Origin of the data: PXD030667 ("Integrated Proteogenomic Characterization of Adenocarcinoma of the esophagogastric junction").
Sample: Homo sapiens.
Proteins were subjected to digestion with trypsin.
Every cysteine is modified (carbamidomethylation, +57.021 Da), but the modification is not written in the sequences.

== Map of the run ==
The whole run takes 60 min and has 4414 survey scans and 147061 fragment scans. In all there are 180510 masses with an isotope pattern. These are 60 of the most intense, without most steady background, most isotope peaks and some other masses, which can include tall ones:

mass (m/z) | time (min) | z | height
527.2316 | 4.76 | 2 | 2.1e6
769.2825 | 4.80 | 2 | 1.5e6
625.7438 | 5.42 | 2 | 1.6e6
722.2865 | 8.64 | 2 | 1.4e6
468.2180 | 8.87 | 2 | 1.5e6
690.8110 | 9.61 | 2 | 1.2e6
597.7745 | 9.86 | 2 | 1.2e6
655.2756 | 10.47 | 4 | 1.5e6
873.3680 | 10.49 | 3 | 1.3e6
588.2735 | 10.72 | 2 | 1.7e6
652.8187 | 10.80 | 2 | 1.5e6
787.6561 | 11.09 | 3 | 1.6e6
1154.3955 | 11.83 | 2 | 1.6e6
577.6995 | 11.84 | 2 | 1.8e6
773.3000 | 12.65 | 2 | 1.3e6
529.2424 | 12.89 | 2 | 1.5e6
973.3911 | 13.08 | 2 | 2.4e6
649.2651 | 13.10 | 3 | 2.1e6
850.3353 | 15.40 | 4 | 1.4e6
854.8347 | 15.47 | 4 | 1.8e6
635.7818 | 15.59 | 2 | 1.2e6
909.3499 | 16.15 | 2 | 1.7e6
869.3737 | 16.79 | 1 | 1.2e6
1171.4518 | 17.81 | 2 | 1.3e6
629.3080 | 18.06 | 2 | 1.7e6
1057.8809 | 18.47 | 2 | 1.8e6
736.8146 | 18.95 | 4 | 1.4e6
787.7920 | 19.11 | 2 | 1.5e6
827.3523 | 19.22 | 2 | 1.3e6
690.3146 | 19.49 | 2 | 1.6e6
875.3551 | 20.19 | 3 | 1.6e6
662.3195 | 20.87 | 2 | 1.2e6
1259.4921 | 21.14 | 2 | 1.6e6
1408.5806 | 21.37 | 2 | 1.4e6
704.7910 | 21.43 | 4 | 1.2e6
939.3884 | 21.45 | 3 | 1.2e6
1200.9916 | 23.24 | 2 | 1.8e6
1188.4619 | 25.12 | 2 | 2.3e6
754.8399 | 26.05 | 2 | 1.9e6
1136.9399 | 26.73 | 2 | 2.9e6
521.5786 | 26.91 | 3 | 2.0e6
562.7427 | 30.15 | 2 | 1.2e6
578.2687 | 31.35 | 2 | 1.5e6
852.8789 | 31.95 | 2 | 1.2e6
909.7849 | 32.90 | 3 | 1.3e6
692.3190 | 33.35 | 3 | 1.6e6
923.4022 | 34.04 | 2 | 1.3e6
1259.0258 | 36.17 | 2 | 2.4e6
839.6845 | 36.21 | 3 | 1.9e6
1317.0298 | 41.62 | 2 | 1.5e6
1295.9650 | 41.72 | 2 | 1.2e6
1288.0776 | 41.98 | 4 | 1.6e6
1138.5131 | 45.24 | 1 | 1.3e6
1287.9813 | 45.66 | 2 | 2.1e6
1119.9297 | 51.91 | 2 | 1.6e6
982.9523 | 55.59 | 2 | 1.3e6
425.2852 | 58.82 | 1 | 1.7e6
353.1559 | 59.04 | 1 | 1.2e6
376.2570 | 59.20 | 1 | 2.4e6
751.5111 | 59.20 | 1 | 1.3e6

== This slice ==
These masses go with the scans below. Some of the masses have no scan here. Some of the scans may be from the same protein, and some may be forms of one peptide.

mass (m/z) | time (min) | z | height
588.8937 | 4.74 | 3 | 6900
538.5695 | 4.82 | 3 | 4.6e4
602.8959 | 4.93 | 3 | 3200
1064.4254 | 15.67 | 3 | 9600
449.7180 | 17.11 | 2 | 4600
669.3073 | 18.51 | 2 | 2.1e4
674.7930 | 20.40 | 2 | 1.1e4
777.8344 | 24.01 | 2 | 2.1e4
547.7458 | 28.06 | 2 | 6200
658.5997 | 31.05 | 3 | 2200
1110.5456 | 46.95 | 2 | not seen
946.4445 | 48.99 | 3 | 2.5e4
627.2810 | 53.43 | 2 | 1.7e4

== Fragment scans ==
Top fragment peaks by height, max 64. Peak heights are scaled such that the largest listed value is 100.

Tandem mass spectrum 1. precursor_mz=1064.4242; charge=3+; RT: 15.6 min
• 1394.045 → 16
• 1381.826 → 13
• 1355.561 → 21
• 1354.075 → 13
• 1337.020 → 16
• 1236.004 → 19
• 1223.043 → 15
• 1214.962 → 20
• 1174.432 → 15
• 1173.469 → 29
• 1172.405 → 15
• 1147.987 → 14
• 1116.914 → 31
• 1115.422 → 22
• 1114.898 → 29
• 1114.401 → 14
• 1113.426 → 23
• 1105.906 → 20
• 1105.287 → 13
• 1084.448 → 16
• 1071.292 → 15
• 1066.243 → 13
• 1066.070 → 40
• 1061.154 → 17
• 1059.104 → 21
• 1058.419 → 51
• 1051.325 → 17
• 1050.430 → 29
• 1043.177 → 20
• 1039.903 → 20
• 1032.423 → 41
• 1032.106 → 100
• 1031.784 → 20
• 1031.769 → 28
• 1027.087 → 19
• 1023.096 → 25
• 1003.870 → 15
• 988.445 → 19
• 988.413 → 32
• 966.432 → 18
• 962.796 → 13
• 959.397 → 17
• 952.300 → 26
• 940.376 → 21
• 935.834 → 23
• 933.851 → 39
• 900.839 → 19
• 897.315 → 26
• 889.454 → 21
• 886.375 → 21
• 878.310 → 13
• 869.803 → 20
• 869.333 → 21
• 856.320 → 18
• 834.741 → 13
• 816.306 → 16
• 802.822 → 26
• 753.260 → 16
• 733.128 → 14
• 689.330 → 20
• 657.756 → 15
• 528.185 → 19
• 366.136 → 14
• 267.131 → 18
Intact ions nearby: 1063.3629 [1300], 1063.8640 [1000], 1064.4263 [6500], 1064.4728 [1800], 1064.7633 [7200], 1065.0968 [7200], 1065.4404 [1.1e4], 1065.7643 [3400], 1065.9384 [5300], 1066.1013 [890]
Assigned peaks: -
Likeliest peptide: none found

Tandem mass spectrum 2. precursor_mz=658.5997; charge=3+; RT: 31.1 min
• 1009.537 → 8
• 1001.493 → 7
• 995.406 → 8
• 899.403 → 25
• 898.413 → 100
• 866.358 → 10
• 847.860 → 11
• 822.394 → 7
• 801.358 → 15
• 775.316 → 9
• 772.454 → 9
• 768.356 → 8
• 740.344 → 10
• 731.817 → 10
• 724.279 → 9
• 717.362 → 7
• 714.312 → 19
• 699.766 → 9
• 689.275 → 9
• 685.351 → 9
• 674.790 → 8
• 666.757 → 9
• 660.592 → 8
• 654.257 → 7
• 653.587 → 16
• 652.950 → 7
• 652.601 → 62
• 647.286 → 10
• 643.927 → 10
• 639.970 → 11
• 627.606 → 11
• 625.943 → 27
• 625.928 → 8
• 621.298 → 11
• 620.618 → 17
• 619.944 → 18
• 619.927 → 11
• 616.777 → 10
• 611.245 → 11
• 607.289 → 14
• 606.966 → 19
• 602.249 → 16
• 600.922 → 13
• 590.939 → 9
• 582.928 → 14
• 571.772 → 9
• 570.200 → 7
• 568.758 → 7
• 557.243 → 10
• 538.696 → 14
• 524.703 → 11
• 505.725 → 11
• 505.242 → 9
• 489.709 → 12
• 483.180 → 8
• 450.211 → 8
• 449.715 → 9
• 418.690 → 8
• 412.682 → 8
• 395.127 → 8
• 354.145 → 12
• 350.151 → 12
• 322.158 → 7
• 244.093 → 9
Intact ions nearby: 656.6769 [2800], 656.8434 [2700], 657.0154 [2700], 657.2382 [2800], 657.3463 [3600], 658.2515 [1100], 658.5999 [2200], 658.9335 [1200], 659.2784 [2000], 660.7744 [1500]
Assigned peaks:
  557.24 y(4)
  801.36 y(6)
  898.41 y(7)
  449.72 y(7)^2
  538.70 b(8)^2
  616.78 y(10)-H3PO4^2
  489.71 b(8)-H3PO4^2
  625.94 precursor-H3PO4^3
  652.60 precursor-H2O^3
Likeliest peptide: EGWRDS(ph)HQPIMCSYK
Estimated confidence: very likely
Source protein: Cytoplasmic phosphatidylinositol transfer protein 1 (PITPNC1, Q9UKF7)

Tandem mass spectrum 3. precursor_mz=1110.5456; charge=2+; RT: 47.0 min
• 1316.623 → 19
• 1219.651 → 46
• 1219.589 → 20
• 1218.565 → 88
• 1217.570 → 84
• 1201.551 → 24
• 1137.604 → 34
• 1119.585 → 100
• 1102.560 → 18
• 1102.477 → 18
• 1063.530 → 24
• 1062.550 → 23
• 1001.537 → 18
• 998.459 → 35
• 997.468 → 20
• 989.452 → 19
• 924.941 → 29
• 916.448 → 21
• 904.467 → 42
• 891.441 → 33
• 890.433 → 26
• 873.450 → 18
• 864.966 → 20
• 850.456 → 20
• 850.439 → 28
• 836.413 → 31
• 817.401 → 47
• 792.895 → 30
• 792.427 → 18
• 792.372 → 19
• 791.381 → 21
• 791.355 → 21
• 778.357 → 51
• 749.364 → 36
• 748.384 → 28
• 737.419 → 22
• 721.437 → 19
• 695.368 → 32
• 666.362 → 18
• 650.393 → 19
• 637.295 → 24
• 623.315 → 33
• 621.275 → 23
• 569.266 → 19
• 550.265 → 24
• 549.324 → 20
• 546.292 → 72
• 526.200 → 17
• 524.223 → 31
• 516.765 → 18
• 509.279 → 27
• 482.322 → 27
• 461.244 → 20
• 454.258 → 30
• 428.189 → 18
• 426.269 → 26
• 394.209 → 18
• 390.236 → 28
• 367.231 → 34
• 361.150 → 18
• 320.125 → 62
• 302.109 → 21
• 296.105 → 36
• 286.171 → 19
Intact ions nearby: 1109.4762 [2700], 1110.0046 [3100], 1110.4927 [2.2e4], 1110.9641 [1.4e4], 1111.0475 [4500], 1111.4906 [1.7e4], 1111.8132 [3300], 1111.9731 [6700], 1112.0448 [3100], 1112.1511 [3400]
Assigned peaks:
  1217.57 y(11)
  1316.62 y(12)
  997.47 y(18)^2
  390.24 b(3)
  550.27 b(4)
  637.30 b(5)
  791.38 b(7)
  904.47 b(8)
  286.17 y(3)-NH3
  509.28 y(5)-H3PO4
  623.32 y(6)-H3PO4
  850.46 y(8)-H3PO4
  1119.59 y(11)-H3PO4
  666.36 y(13)-H3PO4^2
  367.23 int. PGLV
  1218.57 y(11) isotope
Likeliest peptide: IIYCSPGLVPTANLNHS(ph)VGK
Estimated confidence: near certain
Source protein: GATOR2 complex protein WDR24 (WDR24, Q96S15)

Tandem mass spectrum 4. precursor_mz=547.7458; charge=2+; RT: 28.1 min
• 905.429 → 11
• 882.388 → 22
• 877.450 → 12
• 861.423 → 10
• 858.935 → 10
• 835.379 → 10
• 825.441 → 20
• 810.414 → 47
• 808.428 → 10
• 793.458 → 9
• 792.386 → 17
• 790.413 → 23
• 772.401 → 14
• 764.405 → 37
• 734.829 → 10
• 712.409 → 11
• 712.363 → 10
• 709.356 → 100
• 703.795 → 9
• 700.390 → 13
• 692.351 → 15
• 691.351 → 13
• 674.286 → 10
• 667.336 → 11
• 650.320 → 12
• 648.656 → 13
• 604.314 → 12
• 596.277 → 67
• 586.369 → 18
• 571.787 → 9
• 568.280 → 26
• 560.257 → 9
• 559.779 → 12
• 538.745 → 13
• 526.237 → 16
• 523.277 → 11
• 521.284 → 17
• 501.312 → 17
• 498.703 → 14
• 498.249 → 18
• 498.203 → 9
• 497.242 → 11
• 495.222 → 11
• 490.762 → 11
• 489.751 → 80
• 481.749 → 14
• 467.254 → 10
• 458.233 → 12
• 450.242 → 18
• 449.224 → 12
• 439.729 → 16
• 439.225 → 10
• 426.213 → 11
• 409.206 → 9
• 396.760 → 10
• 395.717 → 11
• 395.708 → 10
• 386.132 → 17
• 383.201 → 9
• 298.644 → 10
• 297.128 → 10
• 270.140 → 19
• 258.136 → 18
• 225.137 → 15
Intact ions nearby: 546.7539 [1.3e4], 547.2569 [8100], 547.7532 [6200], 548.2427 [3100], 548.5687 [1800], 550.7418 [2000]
Assigned peaks:
  386.13 y(3)
  835.38 y(7)
  596.28 b(6)
  298.64 b(6)^2
  709.36 b(7)
  810.41 b(8)
  808.43 y(8)-H3PO4
  691.35 b(7)-H2O
  792.39 b(8)-H2O
  538.75 precursor-H2O^2
Likeliest peptide: TSAQHALTS(ph)V
Estimated confidence: very likely
Source protein: C-X-C chemokine receptor type 4 (CXCR4, P61073)

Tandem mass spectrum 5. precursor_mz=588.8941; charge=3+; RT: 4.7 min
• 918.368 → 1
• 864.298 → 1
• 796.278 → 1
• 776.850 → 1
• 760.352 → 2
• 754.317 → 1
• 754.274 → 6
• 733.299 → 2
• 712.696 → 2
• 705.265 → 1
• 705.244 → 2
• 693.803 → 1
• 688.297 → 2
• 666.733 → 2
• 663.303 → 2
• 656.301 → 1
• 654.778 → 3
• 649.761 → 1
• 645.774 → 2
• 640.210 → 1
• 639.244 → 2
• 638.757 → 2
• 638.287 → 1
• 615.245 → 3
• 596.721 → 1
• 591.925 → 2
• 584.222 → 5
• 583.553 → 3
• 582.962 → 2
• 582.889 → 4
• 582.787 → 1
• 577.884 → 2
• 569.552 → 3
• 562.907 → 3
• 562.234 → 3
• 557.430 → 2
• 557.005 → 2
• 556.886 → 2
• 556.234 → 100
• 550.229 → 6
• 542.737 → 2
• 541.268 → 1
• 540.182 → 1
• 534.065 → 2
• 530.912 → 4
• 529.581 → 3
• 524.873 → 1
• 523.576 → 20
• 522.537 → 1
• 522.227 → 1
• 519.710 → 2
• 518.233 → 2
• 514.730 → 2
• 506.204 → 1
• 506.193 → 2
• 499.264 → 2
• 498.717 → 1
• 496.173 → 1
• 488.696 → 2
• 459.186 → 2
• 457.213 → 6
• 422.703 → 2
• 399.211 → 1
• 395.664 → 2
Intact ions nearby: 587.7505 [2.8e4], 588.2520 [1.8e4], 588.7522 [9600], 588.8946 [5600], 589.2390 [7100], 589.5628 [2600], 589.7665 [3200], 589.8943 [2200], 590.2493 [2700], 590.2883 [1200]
Assigned peaks:
  399.21 y(3)
  688.30 y(6)
  422.70 y(7)^2
  506.20 y(8)^2
  540.18 b(4)
  639.24 b(5)
  754.27 b(6)
  640.21 b(10)^2
  457.21 y(8)-H3PO4^2
  514.73 y(9)-H3PO4^2
  541.27 b(5)-H3PO4
  656.30 b(6)-H3PO4
  556.23 precursor-H3PO4^3
  582.89 precursor-H2O^3
Likeliest peptide: S(ph)RESVDS(ph)RDSSHSR
Estimated confidence: likely
Could also be: SRES(ph)VDS(ph)RDSSHSR [long shot]
Source protein: Thyroid hormone receptor-associated protein 3 (THRAP3, Q9Y2W1)

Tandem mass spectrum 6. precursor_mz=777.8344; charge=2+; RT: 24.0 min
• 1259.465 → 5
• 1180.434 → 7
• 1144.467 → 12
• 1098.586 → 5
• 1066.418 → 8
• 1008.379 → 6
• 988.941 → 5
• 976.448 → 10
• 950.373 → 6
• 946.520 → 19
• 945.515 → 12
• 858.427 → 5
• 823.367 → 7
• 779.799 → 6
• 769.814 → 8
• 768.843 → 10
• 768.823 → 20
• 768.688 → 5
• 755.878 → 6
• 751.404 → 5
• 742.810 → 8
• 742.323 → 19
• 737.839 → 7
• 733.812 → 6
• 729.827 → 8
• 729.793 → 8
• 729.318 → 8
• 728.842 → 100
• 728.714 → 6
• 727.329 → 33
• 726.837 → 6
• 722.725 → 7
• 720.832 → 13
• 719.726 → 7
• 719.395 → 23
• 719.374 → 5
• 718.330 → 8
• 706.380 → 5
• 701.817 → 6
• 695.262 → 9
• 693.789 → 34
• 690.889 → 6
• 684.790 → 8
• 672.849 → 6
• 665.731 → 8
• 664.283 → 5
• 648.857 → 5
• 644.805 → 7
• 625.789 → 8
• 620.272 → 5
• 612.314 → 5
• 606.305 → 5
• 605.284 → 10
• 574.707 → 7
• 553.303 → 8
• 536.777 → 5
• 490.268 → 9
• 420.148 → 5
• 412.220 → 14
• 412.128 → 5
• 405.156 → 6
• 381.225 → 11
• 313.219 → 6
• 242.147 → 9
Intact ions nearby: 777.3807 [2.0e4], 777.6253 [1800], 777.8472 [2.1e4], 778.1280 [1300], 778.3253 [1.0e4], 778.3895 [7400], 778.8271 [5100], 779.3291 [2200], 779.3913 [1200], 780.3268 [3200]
Assigned peaks:
  490.27 y(4)
  605.28 y(5)
  976.45 y(8)
  693.79 y(11)^2
  742.32 y(12)^2
  412.22 b(4)
  950.37 b(8)
  1180.43 b(10)
  644.81 y(11)-H3PO4^2
  684.79 y(11)-H2O^2
  733.81 y(12)-NH3^2
  728.84 precursor-H3PO4^2
  768.82 precursor-H2O^2
Likeliest peptide: APKDS(ph)EEIDDVTR
Estimated confidence: near certain
Source protein: RNA-binding motif protein, X-linked 2 (RBMX2, Q9Y388)

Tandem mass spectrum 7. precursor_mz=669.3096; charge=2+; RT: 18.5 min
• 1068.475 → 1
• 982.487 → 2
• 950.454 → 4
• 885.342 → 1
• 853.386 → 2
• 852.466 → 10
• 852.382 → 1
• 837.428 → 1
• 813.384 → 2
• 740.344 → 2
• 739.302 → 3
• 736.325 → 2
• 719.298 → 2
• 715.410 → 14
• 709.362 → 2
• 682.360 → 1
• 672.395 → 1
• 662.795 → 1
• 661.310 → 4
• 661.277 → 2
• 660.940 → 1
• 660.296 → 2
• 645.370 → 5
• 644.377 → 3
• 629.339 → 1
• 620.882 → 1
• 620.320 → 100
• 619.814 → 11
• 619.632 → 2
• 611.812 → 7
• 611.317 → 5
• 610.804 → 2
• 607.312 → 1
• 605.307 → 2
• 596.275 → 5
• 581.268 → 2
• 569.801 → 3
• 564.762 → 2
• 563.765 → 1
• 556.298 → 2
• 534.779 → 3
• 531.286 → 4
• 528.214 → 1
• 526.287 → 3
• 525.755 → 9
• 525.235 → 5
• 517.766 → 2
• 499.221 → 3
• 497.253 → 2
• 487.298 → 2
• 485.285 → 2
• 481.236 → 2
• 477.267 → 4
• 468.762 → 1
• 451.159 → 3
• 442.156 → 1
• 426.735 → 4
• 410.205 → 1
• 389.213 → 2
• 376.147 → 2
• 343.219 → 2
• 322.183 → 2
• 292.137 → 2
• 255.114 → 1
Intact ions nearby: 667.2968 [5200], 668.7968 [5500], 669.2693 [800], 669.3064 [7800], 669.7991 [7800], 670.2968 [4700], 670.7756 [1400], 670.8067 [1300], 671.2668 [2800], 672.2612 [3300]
Assigned peaks:
  528.21 y(4)
  813.38 y(7)
  950.45 y(8)
  525.24 b(5)
  596.28 b(6)
  709.36 b(7)
  531.29 y(5)-H3PO4
  644.38 y(6)-H3PO4
  715.41 y(7)-H3PO4
  852.47 y(8)-H3PO4
  426.74 y(8)-H3PO4^2
  526.29 y(10)-H3PO4^2
  569.80 y(11)-H3PO4^2
  620.32 precursor-H3PO4^2
  660.30 precursor-H2O^2
  322.18 int. HAL
Likeliest peptide: TSAQHALTS(ph)VSR
Estimated confidence: toss-up
Could also be: TSAQHALTSVS(ph)R [toss-up]
Source protein: C-X-C chemokine receptor type 4 (CXCR4, P61073)

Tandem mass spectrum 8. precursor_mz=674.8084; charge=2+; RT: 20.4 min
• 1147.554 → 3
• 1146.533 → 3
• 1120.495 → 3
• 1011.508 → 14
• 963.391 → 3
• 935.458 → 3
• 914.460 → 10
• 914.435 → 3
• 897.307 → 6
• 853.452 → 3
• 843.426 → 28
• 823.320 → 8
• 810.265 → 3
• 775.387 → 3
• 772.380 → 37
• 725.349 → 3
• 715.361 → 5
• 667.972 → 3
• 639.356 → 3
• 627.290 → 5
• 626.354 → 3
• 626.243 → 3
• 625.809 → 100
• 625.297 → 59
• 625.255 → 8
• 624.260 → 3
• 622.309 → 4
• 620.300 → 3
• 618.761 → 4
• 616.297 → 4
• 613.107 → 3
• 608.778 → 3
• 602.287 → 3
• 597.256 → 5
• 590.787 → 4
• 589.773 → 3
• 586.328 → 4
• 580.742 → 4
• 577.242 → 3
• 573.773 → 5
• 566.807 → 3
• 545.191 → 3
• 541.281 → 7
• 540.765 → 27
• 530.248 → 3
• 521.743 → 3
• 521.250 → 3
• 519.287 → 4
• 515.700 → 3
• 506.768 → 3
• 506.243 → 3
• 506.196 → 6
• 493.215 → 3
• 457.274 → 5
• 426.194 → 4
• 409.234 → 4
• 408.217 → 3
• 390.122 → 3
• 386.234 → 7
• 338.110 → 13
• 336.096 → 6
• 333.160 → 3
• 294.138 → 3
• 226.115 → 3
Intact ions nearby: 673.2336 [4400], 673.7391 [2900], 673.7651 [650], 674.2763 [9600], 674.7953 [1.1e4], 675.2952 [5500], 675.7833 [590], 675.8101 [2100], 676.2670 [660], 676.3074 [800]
Assigned peaks:
  386.23 y(4)
  457.27 y(5)
  586.33 y(6)
  715.36 y(7)
  772.38 y(8)
  843.43 y(9)
  914.46 y(10)
  1011.51 y(11)
  338.11 b(3)
  506.20 b(5)
  577.24 b(6)
  963.39 b(10)
  540.77 y(12)-H3PO4^2
  580.74 y(12)-H2O^2
  408.22 b(5)-H3PO4
  336.10 int. S(ph)PA
  426.19 int. PAAGE
Likeliest peptide: AVS(ph)PAAGEEAPAAK
Estimated confidence: near certain
Source protein: AP-4 complex accessory subunit RUSC1 (RUSC1, Q9BVN2)

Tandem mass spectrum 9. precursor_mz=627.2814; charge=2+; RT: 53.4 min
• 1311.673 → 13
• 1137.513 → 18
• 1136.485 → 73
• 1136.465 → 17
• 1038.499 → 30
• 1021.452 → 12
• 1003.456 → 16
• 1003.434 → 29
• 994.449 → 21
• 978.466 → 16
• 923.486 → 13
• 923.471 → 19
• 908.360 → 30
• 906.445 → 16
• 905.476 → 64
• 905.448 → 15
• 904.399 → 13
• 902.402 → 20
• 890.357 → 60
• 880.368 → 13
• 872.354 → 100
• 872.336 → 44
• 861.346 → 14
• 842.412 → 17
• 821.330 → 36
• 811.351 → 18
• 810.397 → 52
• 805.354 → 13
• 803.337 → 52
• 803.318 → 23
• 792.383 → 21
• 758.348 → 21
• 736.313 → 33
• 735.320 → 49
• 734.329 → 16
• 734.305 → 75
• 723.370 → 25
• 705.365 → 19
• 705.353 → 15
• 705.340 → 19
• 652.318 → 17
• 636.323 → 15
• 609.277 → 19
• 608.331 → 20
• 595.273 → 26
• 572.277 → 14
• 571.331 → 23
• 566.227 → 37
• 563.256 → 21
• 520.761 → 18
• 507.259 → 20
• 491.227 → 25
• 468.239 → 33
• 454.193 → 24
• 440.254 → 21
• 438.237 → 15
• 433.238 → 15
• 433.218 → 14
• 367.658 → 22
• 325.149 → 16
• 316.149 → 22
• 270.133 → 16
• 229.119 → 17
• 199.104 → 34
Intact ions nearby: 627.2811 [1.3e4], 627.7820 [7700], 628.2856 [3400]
Assigned peaks:
  433.22 y(4)
  199.10 b(2)
  566.23 b(5)
  734.31 b(7)
  821.33 b(8)
  908.36 b(9)
  1021.45 b(10)
  1136.49 b(11)
  468.24 b(5)-H3PO4
  636.32 b(7)-H3PO4
  723.37 b(8)-H3PO4
  803.34 b(8)-H2O
  810.40 b(9)-H3PO4
  890.36 b(9)-H2O
  923.49 b(10)-H3PO4
  1003.46 b(10)-H2O
  1038.50 b(11)-H3PO4
  880.37 a(9)
  316.15 int. SLD
Likeliest peptide: TPSLS(ph)PASSLDV
Estimated confidence: likely
Could also be: T(ph)PSLSPASSLDV [long shot]; TPS(ph)LSPASSLDV [long shot]
Source protein: Echinoderm microtubule-associated protein-like 3 (EML3, Q32P44)

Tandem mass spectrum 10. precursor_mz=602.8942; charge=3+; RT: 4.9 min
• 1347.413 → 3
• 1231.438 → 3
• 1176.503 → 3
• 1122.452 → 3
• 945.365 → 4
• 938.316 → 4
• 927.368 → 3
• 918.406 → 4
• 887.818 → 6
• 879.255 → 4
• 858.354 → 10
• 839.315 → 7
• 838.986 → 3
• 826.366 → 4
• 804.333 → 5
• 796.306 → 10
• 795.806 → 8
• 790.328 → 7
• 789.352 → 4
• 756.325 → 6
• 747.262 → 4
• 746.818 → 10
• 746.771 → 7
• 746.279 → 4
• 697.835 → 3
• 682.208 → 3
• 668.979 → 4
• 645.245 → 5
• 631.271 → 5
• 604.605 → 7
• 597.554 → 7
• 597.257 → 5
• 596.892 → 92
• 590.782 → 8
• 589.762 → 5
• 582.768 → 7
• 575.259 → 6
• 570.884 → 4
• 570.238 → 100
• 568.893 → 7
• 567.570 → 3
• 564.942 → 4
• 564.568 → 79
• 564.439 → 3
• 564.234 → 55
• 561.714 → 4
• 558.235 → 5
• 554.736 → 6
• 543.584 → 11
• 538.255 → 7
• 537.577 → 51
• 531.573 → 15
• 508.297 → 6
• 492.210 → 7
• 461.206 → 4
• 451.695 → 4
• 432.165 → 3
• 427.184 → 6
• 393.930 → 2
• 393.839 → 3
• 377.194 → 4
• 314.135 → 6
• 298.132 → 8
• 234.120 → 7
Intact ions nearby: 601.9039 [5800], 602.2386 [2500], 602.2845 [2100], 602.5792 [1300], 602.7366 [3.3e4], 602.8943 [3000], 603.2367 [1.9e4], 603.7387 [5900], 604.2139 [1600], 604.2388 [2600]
Assigned peaks:
  314.14 y(4)^2
  645.25 y(9)^2
  746.28 y(11)^2
  795.81 y(12)^2
  839.32 y(13)^2
  789.35 b(7)
  1347.41 b(11)
  377.19 y(6)-H3PO4^2
  746.82 y(12)-H3PO4^2
  790.33 y(13)-H3PO4^2
  858.35 b(8)-H3PO4
  938.32 b(8)-H2O
  570.24 precursor-H3PO4^3
  596.89 precursor-H2O^3
  796.31 y(12)^2 isotope
Likeliest peptide: ESVDSRDS(ph)SHS(ph)RER
Estimated confidence: toss-up
Could also be: ESVDSRDS(ph)S(ph)HSRER [long shot]; ESVDS(ph)RDSSHS(ph)RER [long shot]
Source protein: Thyroid hormone receptor-associated protein 3 (THRAP3, Q9Y2W1), if the peptide is right

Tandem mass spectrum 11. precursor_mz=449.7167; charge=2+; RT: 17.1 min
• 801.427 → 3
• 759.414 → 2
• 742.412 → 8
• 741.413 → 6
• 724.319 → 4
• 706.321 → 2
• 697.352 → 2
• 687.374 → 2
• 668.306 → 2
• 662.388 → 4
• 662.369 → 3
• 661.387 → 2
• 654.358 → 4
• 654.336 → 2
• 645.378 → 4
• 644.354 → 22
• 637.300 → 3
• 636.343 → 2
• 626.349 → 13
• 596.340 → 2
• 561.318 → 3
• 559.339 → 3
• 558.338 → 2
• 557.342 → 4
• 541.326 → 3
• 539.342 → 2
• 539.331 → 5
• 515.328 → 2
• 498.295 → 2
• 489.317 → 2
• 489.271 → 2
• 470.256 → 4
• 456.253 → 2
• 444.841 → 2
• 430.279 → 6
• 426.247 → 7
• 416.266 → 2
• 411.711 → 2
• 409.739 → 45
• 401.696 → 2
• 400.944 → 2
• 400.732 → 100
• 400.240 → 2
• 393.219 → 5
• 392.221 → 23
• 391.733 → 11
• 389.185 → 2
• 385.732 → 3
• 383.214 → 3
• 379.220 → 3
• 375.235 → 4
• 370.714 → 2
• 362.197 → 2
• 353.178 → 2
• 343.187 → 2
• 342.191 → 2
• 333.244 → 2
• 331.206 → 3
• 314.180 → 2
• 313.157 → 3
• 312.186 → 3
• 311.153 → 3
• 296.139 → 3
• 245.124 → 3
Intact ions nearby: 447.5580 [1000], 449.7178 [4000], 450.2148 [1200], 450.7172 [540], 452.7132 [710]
Assigned peaks:
  331.21 y(3)
  430.28 y(4)
  724.32 b(6)
  314.18 y(3)-NH3
  644.35 y(6)-H3PO4
  470.26 b(4)-H3PO4
  626.35 b(6)-H3PO4
  706.32 b(6)-H2O
  400.73 precursor-H3PO4^2
Likeliest peptide: RMT(ph)VVGR
Estimated confidence: near certain
Source protein: FAS-associated factor 2 (FAF2, Q96CS3)

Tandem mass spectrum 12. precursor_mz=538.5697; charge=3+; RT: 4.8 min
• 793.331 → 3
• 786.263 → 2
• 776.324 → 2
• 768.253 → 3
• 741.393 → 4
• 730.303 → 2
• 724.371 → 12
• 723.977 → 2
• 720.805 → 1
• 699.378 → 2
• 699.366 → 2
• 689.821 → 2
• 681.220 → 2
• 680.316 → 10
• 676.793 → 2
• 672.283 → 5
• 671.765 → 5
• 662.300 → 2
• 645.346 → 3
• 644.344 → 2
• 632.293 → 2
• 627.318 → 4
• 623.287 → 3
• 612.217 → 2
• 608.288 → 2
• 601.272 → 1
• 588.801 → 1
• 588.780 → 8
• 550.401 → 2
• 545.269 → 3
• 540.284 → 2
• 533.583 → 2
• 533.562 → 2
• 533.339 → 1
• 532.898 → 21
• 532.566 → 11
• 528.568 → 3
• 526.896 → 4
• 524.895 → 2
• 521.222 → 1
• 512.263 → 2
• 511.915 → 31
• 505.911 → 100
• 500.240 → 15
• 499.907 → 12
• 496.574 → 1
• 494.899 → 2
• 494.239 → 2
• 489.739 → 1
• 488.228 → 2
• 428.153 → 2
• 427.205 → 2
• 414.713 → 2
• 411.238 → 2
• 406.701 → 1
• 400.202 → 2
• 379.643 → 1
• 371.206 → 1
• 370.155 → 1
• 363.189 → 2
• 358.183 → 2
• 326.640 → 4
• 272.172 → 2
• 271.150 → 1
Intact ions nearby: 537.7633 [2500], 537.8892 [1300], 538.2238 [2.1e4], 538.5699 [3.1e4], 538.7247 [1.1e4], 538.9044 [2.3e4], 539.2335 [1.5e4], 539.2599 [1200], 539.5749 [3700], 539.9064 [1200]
Assigned peaks:
  272.17 y(2)
  644.34 y(5)
  741.39 y(6)
  371.21 y(6)^2
  414.71 y(7)^2
  545.27 y(10)^2
  588.78 y(11)^2
  672.28 y(12)^2
  271.15 b(2)
  612.22 b(5)
  786.26 b(7)
  671.77 b(12)^2
  540.28 y(4)-NH3
  627.32 y(5)-NH3
  724.37 y(6)-NH3
  623.29 y(12)-H3PO4^2
  680.32 y(13)-H3PO4^2
  720.81 y(13)-NH3^2
  427.21 b(4)-H3PO4
  601.27 b(6)-H3PO4
  768.25 b(7)-H2O
  428.15 b(8)-H2O^2
  505.91 precursor-H3PO4^3
  532.57 precursor-H2O^3
  532.90 precursor-NH3^3
Likeliest peptide: RNS(ph)SSSSSPSERPR
Estimated confidence: toss-up
Could also be: RNSS(ph)SSSSPSERPR [toss-up]
Source protein: Echinoderm microtubule-associated protein-like 3 (EML3, Q32P44)

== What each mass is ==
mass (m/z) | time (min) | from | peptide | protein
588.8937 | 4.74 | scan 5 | S(ph)RESVDS(ph)RDSSHSR (site uncertain) | THRAP3
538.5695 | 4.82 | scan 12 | RNS(ph)SSSSSPSERPR (site uncertain) | EML3
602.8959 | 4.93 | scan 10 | ESVDSRDS(ph)SHS(ph)RER (only a guess) | THRAP3, if the peptide is right
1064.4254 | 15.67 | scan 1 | unknown | -
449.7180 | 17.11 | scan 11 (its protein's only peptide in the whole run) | RMT(ph)VVGR | FAF2 (rests on one peptide)
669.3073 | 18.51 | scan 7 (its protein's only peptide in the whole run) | TSAQHALTS(ph)VSR (site uncertain) | CXCR4 (rests on one peptide)
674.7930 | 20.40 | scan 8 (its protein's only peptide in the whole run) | AVS(ph)PAAGEEAPAAK | RUSC1 (rests on one peptide)
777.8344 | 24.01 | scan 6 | APKDS(ph)EEIDDVTR | RBMX2
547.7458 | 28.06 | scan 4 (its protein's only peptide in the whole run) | TSAQHALTS(ph)V | CXCR4 (rests on one peptide)
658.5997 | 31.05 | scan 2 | EGWRDS(ph)HQPIMCSYK | PITPNC1
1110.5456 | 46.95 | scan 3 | IIYCSPGLVPTANLNHS(ph)VGK | WDR24
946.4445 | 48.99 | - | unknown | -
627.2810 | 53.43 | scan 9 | TPSLS(ph)PASSLDV (site uncertain) | EML3

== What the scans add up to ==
- Scans 4 and 7: 2 peptides of C-X-C chemokine receptor type 4 (CXCR4, P61073). These scans cover residues 311-322 of its 352 residues.
- Scans 9 and 12: 2 peptides of Echinoderm microtubule-associated protein-like 3 (EML3, Q32P44). These scans cover residues 154-167 and 885-896 of its 896 residues.